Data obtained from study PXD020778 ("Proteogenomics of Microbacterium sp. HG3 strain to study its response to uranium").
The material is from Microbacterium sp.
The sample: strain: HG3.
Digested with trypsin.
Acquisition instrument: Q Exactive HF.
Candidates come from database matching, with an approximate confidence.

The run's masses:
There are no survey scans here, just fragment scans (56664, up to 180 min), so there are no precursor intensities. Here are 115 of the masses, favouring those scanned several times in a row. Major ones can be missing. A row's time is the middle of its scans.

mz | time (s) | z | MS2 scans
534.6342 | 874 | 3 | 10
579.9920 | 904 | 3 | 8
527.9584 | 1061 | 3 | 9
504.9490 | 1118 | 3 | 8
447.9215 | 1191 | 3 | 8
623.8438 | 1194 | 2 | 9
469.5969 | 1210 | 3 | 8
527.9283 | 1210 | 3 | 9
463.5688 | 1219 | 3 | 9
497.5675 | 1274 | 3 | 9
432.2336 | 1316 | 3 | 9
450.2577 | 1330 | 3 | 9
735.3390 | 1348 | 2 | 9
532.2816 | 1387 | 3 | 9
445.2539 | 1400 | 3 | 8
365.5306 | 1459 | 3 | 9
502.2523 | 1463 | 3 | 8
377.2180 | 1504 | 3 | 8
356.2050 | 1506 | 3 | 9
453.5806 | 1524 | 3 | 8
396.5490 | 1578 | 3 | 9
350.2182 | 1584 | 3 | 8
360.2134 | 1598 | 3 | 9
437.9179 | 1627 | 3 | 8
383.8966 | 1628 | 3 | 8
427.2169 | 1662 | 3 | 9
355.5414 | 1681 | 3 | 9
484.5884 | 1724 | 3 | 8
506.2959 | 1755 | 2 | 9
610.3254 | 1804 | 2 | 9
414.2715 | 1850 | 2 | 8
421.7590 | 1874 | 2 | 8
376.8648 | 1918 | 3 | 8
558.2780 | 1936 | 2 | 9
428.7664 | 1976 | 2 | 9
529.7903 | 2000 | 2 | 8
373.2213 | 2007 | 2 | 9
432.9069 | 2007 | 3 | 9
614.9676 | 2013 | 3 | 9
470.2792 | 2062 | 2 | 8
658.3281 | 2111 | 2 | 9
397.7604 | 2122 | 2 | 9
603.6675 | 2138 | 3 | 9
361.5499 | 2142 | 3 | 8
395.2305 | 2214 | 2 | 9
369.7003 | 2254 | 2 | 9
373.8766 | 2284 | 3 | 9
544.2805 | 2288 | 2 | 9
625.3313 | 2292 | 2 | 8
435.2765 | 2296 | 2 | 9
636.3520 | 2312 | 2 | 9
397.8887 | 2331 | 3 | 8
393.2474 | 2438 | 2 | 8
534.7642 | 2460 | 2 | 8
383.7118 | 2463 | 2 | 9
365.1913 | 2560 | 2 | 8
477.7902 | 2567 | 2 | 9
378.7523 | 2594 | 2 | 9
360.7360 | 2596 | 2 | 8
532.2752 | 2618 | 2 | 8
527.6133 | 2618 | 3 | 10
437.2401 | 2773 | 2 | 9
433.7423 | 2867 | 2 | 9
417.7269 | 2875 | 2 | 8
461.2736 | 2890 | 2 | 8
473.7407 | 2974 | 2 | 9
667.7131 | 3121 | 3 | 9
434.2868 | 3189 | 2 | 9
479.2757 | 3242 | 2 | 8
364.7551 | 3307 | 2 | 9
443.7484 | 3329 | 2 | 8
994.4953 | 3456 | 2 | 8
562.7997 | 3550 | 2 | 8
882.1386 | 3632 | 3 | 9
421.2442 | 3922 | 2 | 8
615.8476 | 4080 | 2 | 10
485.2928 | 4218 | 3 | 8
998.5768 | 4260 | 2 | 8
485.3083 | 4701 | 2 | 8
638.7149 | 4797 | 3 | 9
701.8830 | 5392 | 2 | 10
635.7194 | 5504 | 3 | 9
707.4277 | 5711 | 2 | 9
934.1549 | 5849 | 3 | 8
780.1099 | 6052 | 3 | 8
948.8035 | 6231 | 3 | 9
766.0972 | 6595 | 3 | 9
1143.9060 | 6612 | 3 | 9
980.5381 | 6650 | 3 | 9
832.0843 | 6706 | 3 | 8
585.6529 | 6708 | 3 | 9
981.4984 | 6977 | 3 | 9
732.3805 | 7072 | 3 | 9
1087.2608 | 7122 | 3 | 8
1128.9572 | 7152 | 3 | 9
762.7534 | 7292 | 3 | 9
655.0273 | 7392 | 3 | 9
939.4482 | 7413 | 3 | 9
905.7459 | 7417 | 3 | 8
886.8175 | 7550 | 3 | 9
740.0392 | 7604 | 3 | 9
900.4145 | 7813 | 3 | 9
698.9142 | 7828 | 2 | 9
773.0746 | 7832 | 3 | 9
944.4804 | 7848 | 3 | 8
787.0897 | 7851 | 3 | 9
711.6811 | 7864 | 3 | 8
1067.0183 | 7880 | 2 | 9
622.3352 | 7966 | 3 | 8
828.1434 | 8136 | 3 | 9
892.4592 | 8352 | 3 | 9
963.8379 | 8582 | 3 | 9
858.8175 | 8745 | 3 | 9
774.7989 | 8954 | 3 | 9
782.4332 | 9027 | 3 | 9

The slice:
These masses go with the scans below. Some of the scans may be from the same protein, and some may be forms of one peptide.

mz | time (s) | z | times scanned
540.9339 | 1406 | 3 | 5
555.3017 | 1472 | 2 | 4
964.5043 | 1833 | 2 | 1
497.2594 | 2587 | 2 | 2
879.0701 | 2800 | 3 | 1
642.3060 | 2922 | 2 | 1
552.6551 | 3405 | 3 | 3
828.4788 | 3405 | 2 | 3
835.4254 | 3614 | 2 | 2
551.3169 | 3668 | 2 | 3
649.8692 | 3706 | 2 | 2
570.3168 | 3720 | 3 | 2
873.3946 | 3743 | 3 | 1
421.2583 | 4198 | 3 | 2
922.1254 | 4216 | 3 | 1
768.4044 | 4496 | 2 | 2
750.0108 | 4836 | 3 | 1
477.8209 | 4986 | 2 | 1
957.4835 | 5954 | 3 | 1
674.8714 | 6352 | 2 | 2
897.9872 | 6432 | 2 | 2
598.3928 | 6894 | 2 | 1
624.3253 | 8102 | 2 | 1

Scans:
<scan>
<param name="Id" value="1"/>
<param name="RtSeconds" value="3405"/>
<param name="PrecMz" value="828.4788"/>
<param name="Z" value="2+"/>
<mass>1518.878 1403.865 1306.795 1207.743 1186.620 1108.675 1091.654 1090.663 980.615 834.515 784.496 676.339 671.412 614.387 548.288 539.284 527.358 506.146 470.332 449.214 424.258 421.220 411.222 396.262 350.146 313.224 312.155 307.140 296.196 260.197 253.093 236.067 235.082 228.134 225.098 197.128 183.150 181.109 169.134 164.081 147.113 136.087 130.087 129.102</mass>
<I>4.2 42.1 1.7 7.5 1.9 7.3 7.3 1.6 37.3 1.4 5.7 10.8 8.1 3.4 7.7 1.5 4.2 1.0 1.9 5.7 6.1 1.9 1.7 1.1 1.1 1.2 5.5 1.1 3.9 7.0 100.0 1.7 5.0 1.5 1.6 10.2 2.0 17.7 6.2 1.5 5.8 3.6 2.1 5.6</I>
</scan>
First choice: HDPVVQPVLGSGPILK (confident)
Source protein: M18 family aminopeptidase (NMQ05_15200, A0ACD4B407, Microbacterium maritypicum)
Annotated peaks: y1-H2O = 129.102, y1-NH3 = 130.087, y1 = 147.113, int. PV-CO = 169.134, int. PV = 197.128, a2 = 225.098, int. VQ = 228.134, b2-H2O = 235.082, b2 = 253.093, y2 = 260.197, int. PVV = 296.196, int. DPV = 312.155, b3 = 350.146, int. DPVV = 411.222, a4 = 421.220, int. PVVQ = 424.258, b4 = 449.214, y4 = 470.332, y5 = 527.358, b5 = 548.288, y6 = 614.387, y7 = 671.412, b6 = 676.339, y8 = 784.496, y10 = 980.615, y11-H2O = 1090.663, y11-NH3 = 1091.654, y11 = 1108.675, b12 = 1186.620, y12 = 1207.743, y13 = 1306.795, y14 = 1403.865, y15 = 1518.878

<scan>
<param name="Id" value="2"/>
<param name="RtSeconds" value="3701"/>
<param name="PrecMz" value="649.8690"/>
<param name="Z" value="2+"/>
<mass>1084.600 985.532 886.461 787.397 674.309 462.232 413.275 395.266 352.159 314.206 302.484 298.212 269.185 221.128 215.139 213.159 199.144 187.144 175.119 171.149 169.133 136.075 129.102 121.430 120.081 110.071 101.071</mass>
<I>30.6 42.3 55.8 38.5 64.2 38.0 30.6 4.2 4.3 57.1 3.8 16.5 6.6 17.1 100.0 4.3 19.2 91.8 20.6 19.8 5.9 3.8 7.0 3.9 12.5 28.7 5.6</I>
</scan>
First choice: TIVVVIPDTGER (confident)
Annotated peaks: int. VV-CO = 171.149, y1 = 175.119, a2 = 187.144, int. VV = 199.144, int. IV = 213.159, b2 = 215.139, int. VVV = 298.212, b3 = 314.206, b4-H2O = 395.266, b4 = 413.275, y4 = 462.232, y6 = 674.309, y7 = 787.397, y8 = 886.461, y9 = 985.532, y10 = 1084.600

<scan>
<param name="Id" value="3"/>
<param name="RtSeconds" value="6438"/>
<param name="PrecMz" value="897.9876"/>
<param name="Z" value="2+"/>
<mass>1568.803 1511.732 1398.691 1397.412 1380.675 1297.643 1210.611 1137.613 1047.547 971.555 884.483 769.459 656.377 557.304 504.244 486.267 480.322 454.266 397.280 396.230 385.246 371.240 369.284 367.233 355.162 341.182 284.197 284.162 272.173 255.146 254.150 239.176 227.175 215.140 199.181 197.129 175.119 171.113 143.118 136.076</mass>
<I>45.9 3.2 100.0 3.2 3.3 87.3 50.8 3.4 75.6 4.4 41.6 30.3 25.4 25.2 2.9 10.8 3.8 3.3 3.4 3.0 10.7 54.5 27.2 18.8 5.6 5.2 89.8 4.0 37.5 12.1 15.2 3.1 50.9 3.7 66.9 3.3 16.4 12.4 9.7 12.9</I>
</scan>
First choice: ILGLTSYYDIVADVPR (confident)
Source protein: GNAT family N-acetyltransferase (NMQ05_12890, A0ACD4B3J4, Microbacterium maritypicum)
Annotated peaks: Y immonium = 136.076, int. LG-CO = 143.118, int. LG = 171.113, y1 = 175.119, int. VP = 197.129, a2 = 199.181, int. LT = 215.140, b2 = 227.175, y2-NH3 = 255.146, y2 = 272.173, b3 = 284.197, a4 = 369.284, y3 = 371.240, int. LGLT = 385.246, b4 = 397.280, b5-H2O = 480.322, y4 = 486.267, y5 = 557.304, y6 = 656.377, y7 = 769.459, y8 = 884.483, y9 = 1047.547, y10 = 1210.611, y11 = 1297.643, y12-H2O = 1380.675, y12 = 1398.691, y14 = 1568.803

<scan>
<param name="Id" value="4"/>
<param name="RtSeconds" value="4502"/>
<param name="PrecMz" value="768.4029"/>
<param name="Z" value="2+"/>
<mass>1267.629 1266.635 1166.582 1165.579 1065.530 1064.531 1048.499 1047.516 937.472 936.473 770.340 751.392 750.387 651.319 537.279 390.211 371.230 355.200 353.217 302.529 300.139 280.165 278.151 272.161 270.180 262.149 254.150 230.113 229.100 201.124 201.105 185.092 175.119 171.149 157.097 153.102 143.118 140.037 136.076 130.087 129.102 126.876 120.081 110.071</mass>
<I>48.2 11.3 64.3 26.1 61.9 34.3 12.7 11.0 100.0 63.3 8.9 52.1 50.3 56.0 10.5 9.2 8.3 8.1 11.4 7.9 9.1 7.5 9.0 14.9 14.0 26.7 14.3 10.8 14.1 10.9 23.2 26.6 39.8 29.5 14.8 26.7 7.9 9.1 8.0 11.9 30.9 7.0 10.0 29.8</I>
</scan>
First choice: VGLTTQWVNFQSR (confident)
Source protein: GNAT family N-acetyltransferase (NMQ05_12890, A0ACD4B3J4, Microbacterium maritypicum)
Annotated peaks: F immonium = 120.081, a2 = 129.102, b2 = 157.097, y1 = 175.119, int. TQ = 230.113, int. GLT-H2O = 254.150, y2 = 262.149, b3 = 270.180, int. GLT = 272.161, b4-H2O = 353.217, b4 = 371.230, y3 = 390.211, y4 = 537.279, y5 = 651.319, y6 = 750.387, y7 = 936.473, y8-NH3 = 1047.516, y8 = 1064.531, y9 = 1165.579, y10 = 1266.635

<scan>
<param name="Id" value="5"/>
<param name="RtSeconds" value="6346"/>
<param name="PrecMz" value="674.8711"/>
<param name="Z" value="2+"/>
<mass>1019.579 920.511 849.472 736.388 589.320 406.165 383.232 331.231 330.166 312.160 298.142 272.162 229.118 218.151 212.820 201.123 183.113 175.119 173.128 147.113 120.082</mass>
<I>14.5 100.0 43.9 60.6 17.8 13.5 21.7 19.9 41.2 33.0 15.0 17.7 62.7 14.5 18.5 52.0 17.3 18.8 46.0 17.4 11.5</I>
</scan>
First choice: LDTVAIFEELAK (confident)
Source protein: Acyl-CoA dehydrogenase family protein (PWF71_15120, A0AAJ6AML4, Microbacterium maritypicum)
Annotated peaks: F immonium = 120.082, y1 = 147.113, a2 = 201.123, y2 = 218.151, b2 = 229.118, int. TVA = 272.162, b3 = 330.166, y3 = 331.231, y5 = 589.320, y6 = 736.388, y7 = 849.472, y8 = 920.511, y9 = 1019.579

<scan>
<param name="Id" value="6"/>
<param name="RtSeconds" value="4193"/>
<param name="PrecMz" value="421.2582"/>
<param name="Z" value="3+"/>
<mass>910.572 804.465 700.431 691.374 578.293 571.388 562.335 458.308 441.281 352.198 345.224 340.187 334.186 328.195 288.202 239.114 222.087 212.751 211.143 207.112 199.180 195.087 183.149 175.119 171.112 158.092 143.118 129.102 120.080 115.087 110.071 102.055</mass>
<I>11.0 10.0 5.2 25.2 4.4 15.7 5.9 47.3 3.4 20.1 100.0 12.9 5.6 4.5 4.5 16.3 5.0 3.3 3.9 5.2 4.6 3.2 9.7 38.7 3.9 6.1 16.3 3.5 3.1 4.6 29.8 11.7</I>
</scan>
First choice: LTHPLELLGIR (confident)
Annotated peaks: E immonium = 102.055, H immonium = 110.071, int. LG-CO = 143.118, y1-NH3 = 158.092, int. LG = 171.112, y1 = 175.119, int. PL-CO = 183.149, int. PL = 211.143, int. TH = 239.114, y2 = 288.202, y3-NH3 = 328.195, b3-H2O = 334.186, int. PLE = 340.187, y3 = 345.224, b3 = 352.198, y4-NH3 = 441.281, y4 = 458.308, b5 = 562.335, y5 = 571.388, b6 = 691.374, y6 = 700.431, b7 = 804.465, y8 = 910.572

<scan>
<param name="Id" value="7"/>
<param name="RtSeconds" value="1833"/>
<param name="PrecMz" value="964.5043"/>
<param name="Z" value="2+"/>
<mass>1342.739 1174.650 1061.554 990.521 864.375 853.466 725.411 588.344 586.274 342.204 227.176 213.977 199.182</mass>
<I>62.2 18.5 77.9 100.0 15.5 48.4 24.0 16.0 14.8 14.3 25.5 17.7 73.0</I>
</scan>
First choice: LIDEDPALAHQHALAASR (confident)
Source protein: Uncharacterized protein (NS220_13970, A0A147EUG3, Microbacterium testaceum)
Annotated peaks: a2 = 199.182, b2 = 227.176, b3 = 342.204, b5 = 586.274, y6 = 588.344, y7 = 725.411, y8 = 853.466, y9 = 990.521, y10 = 1061.554, y11 = 1174.650, y13 = 1342.739

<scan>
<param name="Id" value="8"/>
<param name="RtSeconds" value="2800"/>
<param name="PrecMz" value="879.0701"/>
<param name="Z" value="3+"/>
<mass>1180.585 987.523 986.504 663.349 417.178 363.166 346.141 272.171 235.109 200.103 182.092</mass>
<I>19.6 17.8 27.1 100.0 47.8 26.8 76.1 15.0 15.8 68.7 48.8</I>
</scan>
First choice: QAYASSWC[Carbamidomethyl]LSSDVGHSVHPNYAAK (possible)
Source protein: M18 family aminopeptidase (NMQ05_15200, A0ACD4B407, Microbacterium maritypicum), if the peptide is right
Annotated peaks: b2-H2O = 182.092, b2 = 200.103, int. AY = 235.109, b3-NH3 = 346.141, b3 = 363.166, b4-NH3 = 417.178, y6 = 663.349, y9 = 986.504, y11 = 1180.585

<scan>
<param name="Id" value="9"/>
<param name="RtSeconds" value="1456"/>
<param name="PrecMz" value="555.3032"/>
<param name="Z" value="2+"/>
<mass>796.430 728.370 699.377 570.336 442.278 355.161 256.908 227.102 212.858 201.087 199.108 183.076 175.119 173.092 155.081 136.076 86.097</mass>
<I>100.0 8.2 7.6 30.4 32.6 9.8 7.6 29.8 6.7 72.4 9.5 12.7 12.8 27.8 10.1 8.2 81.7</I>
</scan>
First choice: EALPEQPVAR (confident)
Annotated peaks: L/I immonium = 86.097, a2 = 173.092, y1 = 175.119, b2-H2O = 183.076, int. PE-CO = 199.108, b2 = 201.087, int. PE = 227.102, int. PEQ = 355.161, y4 = 442.278, y5 = 570.336, y6 = 699.377, y7 = 796.430

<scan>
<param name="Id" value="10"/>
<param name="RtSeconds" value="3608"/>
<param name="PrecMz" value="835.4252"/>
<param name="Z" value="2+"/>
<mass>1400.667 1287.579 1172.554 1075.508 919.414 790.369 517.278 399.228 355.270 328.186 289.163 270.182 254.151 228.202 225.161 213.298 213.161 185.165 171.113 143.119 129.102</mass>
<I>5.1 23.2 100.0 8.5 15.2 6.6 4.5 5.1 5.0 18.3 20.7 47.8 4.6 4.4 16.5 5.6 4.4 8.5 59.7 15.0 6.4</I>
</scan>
First choice: VAVIDPGVESADLDGGR (confident)
Annotated peaks: a2 = 143.119, b2 = 171.113, int. VI-CO = 185.165, int. VI = 213.161, int. PGV = 254.151, b3 = 270.182, y3 = 289.163, int. VID = 328.186, y5 = 517.278, y8 = 790.369, y9 = 919.414, y11 = 1075.508, y12 = 1172.554, y13 = 1287.579, y14 = 1400.667

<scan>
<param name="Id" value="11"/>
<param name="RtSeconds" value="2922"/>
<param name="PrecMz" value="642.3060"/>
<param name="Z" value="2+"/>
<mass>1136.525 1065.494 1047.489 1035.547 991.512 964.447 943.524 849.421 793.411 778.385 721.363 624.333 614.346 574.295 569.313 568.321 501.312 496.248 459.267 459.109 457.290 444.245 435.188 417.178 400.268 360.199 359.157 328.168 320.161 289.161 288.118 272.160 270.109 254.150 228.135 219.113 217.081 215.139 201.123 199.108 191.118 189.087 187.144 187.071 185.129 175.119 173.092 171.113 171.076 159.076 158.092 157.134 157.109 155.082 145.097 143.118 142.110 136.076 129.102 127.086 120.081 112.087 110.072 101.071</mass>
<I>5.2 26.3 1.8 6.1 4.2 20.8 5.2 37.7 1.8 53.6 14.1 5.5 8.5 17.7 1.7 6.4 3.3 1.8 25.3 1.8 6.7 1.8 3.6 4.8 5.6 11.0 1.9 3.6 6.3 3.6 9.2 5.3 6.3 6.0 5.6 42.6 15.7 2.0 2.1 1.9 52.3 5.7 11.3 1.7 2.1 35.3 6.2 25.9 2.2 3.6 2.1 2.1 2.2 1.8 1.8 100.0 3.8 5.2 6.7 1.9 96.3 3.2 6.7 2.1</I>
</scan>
First choice: FATDAGFDVANR (confident)
Source protein: Acyl-CoA dehydrogenase family protein (PWF71_15120, A0AAJ6AML4, Microbacterium maritypicum)
Annotated peaks: R-NH3 immonium = 112.087, F immonium = 120.081, int. VA-CO = 143.118, int. AT-CO = 145.097, int. AT-H2O = 155.082, y1-H2O = 157.109, y1-NH3 = 158.092, int. DA-CO = 159.076, int. VA = 171.113, int. AT = 173.092, y1 = 175.119, int. DA = 187.071, int. TD-CO = 189.087, a2 = 191.118, int. TD = 217.081, b2 = 219.113, int. ATD-H2O = 270.109, int. ATD = 288.118, y2 = 289.161, b3 = 320.161, int. ATDA = 359.157, y3 = 360.199, b4-H2O = 417.178, b4 = 435.188, y4 = 459.267, y5 = 574.295, y6 = 721.363, y7 = 778.385, y8 = 849.421, y9 = 964.447, y10-H2O = 1047.489, y10 = 1065.494, y11 = 1136.525

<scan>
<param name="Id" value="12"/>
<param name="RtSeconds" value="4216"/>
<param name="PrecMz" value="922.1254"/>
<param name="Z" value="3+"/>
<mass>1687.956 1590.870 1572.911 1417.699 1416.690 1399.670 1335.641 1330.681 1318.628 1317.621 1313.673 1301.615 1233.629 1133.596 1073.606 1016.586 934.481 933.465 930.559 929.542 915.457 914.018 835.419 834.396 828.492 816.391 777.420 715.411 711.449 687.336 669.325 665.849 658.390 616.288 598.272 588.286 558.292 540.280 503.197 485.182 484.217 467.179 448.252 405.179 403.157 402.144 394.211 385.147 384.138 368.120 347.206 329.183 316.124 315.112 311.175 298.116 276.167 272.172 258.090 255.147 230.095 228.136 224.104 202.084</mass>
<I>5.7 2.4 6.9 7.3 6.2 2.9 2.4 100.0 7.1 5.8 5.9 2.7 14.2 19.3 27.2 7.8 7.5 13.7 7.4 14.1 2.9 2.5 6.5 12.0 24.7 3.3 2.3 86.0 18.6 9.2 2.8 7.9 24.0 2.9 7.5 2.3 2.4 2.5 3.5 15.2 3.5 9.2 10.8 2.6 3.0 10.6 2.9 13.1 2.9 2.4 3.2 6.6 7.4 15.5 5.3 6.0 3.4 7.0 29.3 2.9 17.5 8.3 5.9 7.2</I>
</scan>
First choice: AGVTTQEFVSNNSVPC[Carbamidomethyl]GSTIGPITATR (confident)
Source protein: M18 family aminopeptidase (NMQ05_15200, A0ACD4B407, Microbacterium maritypicum)
Annotated peaks: int. SN = 202.084, b3 = 228.136, int. PC[Carbamidomethyl]-CO = 230.095, int. PC[Carbamidomethyl] = 258.090, y2 = 276.167, int. SNN-H2O = 298.116, b4-H2O = 311.175, int. PC[Carbamidomethyl]G = 315.112, int. SNN = 316.124, b4 = 329.183, y3 = 347.206, int. PC[Carbamidomethyl]GS = 402.144, int. SNNS = 403.157, int. QEF = 405.179, y4 = 448.252, int. PC[Carbamidomethyl]GST = 503.197, b6-H2O = 540.280, b6 = 558.292, y6 = 658.390, y13 2+ = 665.849, b7-H2O = 669.325, b7 = 687.336, y7 = 715.411, b8-H2O = 816.391, y8 = 828.492, b8 = 834.396, b9-H2O = 915.457, y9 = 929.542, b9 = 933.465, y10 = 1016.586, y11 = 1073.606, y12 = 1233.629, y13-NH3 = 1313.673, b13-H2O = 1317.621, y25 2+ = 1318.628, y13 = 1330.681, b13 = 1335.641, b14-H2O = 1416.690, b14-H2O isotope = 1417.699

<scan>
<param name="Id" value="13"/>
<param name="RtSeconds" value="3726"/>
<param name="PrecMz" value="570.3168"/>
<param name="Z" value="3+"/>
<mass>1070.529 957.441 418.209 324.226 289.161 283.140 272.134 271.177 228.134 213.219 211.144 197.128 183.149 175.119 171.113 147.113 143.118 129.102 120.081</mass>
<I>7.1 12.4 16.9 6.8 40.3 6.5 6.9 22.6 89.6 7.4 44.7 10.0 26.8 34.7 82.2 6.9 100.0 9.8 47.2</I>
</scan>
First choice: VAGAPLLIGLDRDENR (probable)
Source protein: 2-oxoglutarate dehydrogenase (MLI01_01790, A0A4Y4B530, Microbacterium maritypicum)
Annotated peaks: a2 = 143.118, b2 = 171.113, y1 = 175.119, int. PL-CO = 183.149, int. PL = 211.144, b3 = 228.134, y2-NH3 = 272.134, y2 = 289.161, int. PLL = 324.226, y3 = 418.209, y8-NH3 = 957.441, y9-NH3 = 1070.529

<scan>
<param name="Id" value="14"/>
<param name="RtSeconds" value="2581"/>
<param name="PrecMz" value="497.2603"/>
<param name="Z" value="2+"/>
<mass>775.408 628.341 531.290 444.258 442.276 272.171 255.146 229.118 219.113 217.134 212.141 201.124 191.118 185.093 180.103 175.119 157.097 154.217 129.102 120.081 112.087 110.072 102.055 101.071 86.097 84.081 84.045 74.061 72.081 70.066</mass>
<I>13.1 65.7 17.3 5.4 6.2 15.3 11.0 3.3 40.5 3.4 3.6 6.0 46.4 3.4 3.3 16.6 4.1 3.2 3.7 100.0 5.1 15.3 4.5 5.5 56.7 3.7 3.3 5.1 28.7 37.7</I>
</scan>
First choice: AFFPSTAPR (confident)
Source protein: Proteinase (E5RKI3, Microbacterium maritypicum)
Annotated peaks: P immonium = 70.066, T immonium = 74.061, R-NH3 immonium = 112.087, F immonium = 120.081, int. PS-CO = 157.097, y1 = 175.119, int. PS = 185.093, a2 = 191.118, b2 = 219.113, y2-NH3 = 255.146, y2 = 272.171, y4 = 444.258, y5 = 531.290, y6 = 628.341, y7 = 775.408

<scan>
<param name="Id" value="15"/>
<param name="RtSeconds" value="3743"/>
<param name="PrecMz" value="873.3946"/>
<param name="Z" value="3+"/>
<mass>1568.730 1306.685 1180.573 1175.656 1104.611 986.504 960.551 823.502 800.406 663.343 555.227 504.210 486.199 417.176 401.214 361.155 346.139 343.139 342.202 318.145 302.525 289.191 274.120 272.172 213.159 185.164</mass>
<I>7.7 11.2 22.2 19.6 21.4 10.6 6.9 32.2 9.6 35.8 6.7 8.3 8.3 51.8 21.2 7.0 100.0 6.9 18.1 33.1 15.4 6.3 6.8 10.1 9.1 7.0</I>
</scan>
First choice: [Gln->pyro-Glu]-QAYASSWC[Carbamidomethyl]LSSDVGHSVHPNYAAK (probable)
Source protein: M18 family aminopeptidase (NMQ05_15200, A0ACD4B407, Microbacterium maritypicum)
Annotated peaks: int. SW = 274.120, y3 = 289.191, a3 = 318.145, b3 = 346.139, int. C[Carbamidomethyl]LS = 361.155, b4 = 417.176, b5-H2O = 486.199, b5 = 504.210, y6 = 663.343, y7 = 800.406, y9 = 986.504, y11 = 1180.573, y15 = 1568.730

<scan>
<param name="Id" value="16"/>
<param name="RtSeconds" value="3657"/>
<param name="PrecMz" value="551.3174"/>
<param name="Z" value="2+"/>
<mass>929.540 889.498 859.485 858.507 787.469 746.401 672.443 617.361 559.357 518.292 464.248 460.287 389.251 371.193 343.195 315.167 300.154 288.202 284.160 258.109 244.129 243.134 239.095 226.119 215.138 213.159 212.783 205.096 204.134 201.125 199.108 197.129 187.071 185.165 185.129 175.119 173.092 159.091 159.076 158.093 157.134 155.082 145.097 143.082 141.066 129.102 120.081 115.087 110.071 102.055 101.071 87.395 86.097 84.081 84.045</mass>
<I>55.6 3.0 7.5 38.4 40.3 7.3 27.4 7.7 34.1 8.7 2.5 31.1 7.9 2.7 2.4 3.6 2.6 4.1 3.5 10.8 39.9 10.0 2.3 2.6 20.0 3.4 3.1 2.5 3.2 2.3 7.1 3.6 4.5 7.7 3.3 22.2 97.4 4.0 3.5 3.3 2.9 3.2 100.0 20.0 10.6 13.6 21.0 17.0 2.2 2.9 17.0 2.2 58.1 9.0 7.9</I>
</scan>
First choice: TAAADLVATLR (confident)
Annotated peaks: L/I immonium = 86.097, int. AA-CO = 115.087, int. AA = 143.082, a2 = 145.097, b2-H2O = 155.082, y1-NH3 = 158.093, int. AD-CO = 159.076, b2 = 173.092, y1 = 175.119, int. LV-CO = 185.165, int. AD = 187.071, int. TL-H2O = 197.129, int. LV = 213.159, int. TL = 215.138, b3-H2O = 226.119, b3 = 244.129, int. AAD = 258.109, y2 = 288.202, int. ADL = 300.154, b4 = 315.167, int. AADL = 371.193, y3 = 389.251, y4 = 460.287, y5 = 559.357, y6 = 672.443, y7 = 787.469, y8 = 858.507, y9 = 929.540

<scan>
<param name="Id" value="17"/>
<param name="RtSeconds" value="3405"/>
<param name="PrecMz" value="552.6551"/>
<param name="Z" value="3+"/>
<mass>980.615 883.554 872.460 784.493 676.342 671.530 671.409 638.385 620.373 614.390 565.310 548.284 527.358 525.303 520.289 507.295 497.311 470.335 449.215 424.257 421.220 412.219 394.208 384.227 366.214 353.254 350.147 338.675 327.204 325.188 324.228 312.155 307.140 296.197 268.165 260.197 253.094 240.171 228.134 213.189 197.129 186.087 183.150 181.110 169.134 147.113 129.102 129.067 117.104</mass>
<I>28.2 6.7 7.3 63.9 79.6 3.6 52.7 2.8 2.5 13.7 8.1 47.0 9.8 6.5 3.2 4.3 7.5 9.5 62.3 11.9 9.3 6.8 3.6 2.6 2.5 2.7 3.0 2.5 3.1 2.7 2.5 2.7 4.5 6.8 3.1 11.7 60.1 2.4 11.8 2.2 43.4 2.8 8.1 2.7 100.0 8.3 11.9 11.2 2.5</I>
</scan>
The same neutral mass as scan 1, in a different charge state and at about the same time. The peaks in common include scan 1's y1, y2, y4, y5, y6, y7, y8 and y10.
First choice: HDPVVQPVLGSGPILK (confident)
Source protein: M18 family aminopeptidase (NMQ05_15200, A0ACD4B407, Microbacterium maritypicum)
Annotated peaks: y1-H2O = 129.102, y1 = 147.113, int. PV-CO = 169.134, int. PV = 197.129, int. VQ = 228.134, b2 = 253.094, y2 = 260.197, int. GPI = 268.165, int. PVV = 296.197, int. DPV = 312.155, int. PIL = 324.228, int. VQP = 325.188, y7-H2O 2+ = 327.204, b6 2+ = 338.675, b3 = 350.147, a4 = 421.220, int. PVVQ = 424.257, b4 = 449.215, y4 = 470.335, a5 = 520.289, y5 = 527.358, b5 = 548.284, b11 2+ = 565.310, y6 = 614.390, int. PVVQPV = 620.373, y7 = 671.409, b6 = 676.342, y8 = 784.493, b8 = 872.460, y9 = 883.554, y10 = 980.615

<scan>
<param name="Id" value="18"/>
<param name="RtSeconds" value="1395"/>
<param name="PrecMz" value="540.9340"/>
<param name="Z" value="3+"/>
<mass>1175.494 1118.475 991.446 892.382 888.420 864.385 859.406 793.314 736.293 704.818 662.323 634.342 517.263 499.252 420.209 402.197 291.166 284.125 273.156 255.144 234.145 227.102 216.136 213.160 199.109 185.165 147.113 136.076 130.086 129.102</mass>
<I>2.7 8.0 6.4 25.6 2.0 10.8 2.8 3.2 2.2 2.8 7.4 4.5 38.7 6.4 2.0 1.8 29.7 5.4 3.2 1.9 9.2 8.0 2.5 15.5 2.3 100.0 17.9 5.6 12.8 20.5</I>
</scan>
First choice: LVDDYRGEGVPEGSK (confident)
Annotated peaks: y1-H2O = 129.102, y1-NH3 = 130.086, Y immonium = 136.076, y1 = 147.113, a2 = 185.165, int. PE-CO = 199.109, b2 = 213.160, y2-H2O = 216.136, int. PE = 227.102, y2 = 234.145, y3-H2O = 273.156, int. PEG = 284.125, y3 = 291.166, y4-H2O = 402.197, y4 = 420.209, y5-H2O = 499.252, y5 = 517.263, y13 2+ = 704.818

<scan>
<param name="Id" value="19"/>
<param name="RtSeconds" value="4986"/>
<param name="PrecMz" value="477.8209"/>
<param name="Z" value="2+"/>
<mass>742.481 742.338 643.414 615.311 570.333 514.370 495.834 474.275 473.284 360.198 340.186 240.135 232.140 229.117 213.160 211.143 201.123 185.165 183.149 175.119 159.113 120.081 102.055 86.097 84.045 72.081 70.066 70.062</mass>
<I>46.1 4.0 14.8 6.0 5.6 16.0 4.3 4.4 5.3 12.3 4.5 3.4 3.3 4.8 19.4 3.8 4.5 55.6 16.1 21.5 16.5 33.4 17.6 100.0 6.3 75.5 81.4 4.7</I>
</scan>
First choice: LVVELLIR (confident)
Source protein: ATP-dependent zinc protease (NMQ05_08340, A0ACD4BAY8, Microbacterium maritypicum)
Annotated peaks: V immonium = 72.081, E-H2O immonium = 84.045, L/I immonium = 86.097, E immonium = 102.055, y1 = 175.119, a2 = 185.165, int. VE-CO = 201.123, b2 = 213.160, int. VE = 229.117, y4 = 514.370, y5 = 643.414, y6 = 742.481

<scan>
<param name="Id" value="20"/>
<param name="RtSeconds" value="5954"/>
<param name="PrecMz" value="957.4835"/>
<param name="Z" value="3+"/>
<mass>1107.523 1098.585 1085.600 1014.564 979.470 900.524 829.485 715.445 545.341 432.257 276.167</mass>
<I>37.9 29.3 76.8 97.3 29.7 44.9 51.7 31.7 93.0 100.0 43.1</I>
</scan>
First choice: EWVDAAHAVGALASYDQANANGILGVTR with an M+1 precursor (probable)
Source protein: glycine dehydrogenase (aminomethyl-transferring) (F6W70_11045, A0AAD3ZY13, Microbacterium maritypicum)
Annotated peaks: y2 = 276.167, y4 = 432.257, y5 = 545.341, y7 = 715.445, y8 = 829.485, y9 = 900.524, b9 = 979.470, y10 = 1014.564, y11 = 1085.600, b11 = 1107.523

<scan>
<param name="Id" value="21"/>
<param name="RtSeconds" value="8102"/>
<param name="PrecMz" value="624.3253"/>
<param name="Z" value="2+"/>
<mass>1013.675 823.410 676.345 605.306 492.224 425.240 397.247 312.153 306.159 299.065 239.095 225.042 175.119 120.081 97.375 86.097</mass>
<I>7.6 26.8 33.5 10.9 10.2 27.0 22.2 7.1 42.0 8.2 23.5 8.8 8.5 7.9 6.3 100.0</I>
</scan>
First choice: [Gln->pyro-Glu]-QSILFAIADMR (confident)
Source protein: Acyl-CoA dehydrogenase family protein (PWF71_15120, A0AAJ6AML4, Microbacterium maritypicum)
Annotated peaks: L/I immonium = 86.097, F immonium = 120.081, y1 = 175.119, y2 = 306.159, b3 = 312.153, a4 = 397.247, b4 = 425.240, y4 = 492.224, y5 = 605.306, y6 = 676.345, y7 = 823.410

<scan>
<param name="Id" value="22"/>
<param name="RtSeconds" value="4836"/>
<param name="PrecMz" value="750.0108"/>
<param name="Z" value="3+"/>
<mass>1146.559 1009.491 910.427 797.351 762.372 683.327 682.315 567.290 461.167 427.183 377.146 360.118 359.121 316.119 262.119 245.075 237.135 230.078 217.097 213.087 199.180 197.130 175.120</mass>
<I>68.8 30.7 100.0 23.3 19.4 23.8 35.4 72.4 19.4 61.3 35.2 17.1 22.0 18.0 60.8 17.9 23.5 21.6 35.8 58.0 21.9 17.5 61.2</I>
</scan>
First choice: FNDEAPDVDVHVLDDFSTGR (probable)
Annotated peaks: y1 = 175.120, int. PD = 213.087, int. ND = 230.078, int. VH = 237.135, int. DE = 245.075, b2 = 262.119, int. NDE = 359.121, b3-NH3 = 360.118, b3 = 377.146, int. PDVD = 427.183, y5 = 567.290, y6 = 682.315, y7 = 797.351, y8 = 910.427, y9 = 1009.491, y10 = 1146.559

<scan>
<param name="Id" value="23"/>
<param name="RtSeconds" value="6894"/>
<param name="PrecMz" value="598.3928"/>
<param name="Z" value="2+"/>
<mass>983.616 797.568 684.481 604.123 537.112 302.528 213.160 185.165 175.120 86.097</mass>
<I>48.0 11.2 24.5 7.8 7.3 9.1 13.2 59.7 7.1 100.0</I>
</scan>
First choice: LVDALALLLVR (probable)
Source protein: DUF4032 domain-containing protein (PWF71_12815, A0AAJ5V9S2, Microbacterium maritypicum)
Annotated peaks: L/I immonium = 86.097, y1 = 175.120, a2 = 185.165, b2 = 213.160, y6 = 684.481, y7 = 797.568, y9 = 983.616

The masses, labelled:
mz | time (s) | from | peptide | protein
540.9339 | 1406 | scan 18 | LVDDYRGEGVPEGSK | -
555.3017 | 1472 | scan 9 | EALPEQPVAR | -
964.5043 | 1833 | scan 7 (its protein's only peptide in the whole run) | LIDEDPALAHQHALAASR | Uncharacterized protein (A0A147EUG3) (rests on one peptide)
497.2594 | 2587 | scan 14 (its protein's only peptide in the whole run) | AFFPSTAPR | Proteinase (E5RKI3) (rests on one peptide)
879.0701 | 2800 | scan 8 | QAYASSWC[Carbamidomethyl]LSSDVGHSVHPNYAAK (uncertain) | M18 family aminopeptidase (A0ACD4B407), if the peptide is right
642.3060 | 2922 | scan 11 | FATDAGFDVANR | Acyl-CoA dehydrogenase family protein (A0AAJ6AML4)
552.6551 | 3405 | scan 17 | HDPVVQPVLGSGPILK | M18 family aminopeptidase (A0ACD4B407)
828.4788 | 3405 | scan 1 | HDPVVQPVLGSGPILK | M18 family aminopeptidase (A0ACD4B407)
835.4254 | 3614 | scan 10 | VAVIDPGVESADLDGGR | -
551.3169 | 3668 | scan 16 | TAAADLVATLR | -
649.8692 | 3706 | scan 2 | TIVVVIPDTGER | -
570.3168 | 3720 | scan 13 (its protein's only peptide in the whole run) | VAGAPLLIGLDRDENR | 2-oxoglutarate dehydrogenase (A0A4Y4B530) (rests on one peptide)
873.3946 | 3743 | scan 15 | [Gln->pyro-Glu]-QAYASSWC[Carbamidomethyl]LSSDVGHSVHPNYAAK | M18 family aminopeptidase (A0ACD4B407)
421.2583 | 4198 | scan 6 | LTHPLELLGIR | -
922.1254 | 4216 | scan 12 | AGVTTQEFVSNNSVPC[Carbamidomethyl]GSTIGPITATR | M18 family aminopeptidase (A0ACD4B407)
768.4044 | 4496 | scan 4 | VGLTTQWVNFQSR | GNAT family N-acetyltransferase (A0ACD4B3J4)
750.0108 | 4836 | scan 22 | FNDEAPDVDVHVLDDFSTGR | -
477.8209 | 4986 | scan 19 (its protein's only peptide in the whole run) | LVVELLIR | ATP-dependent zinc protease (A0ACD4BAY8) (rests on one peptide)
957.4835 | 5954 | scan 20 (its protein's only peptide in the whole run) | EWVDAAHAVGALASYDQANANGILGVTR with an M+1 precursor | glycine dehydrogenase (aminomethyl-transferring) (A0AAD3ZY13) (rests on one peptide)
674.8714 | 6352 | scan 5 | LDTVAIFEELAK | Acyl-CoA dehydrogenase family protein (A0AAJ6AML4)
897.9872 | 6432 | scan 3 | ILGLTSYYDIVADVPR | GNAT family N-acetyltransferase (A0ACD4B3J4)
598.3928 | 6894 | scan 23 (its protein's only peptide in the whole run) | LVDALALLLVR | DUF4032 domain-containing protein (A0AAJ5V9S2) (rests on one peptide)
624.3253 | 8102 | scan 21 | [Gln->pyro-Glu]-QSILFAIADMR | Acyl-CoA dehydrogenase family protein (A0AAJ6AML4)

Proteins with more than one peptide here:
- Scans 1, 12, 15 and 17: 3 peptides of M18 family aminopeptidase (NMQ05_15200, A0ACD4B407, Microbacterium maritypicum). These scans cover residues 298-337 and 361-387 of its 427 residues. Scan 8 may belong here too.
- Scans 3 and 4: 2 peptides of GNAT family N-acetyltransferase (NMQ05_12890, A0ACD4B3J4, Microbacterium maritypicum). These scans cover residues 82-97 and 135-147 of its 200 residues.
- Scans 5, 11 and 21: 3 peptides of Acyl-CoA dehydrogenase family protein (PWF71_15120, A0AAJ6AML4, Microbacterium maritypicum). These scans cover residues 71-82, 281-291 and 325-336 of its 401 residues.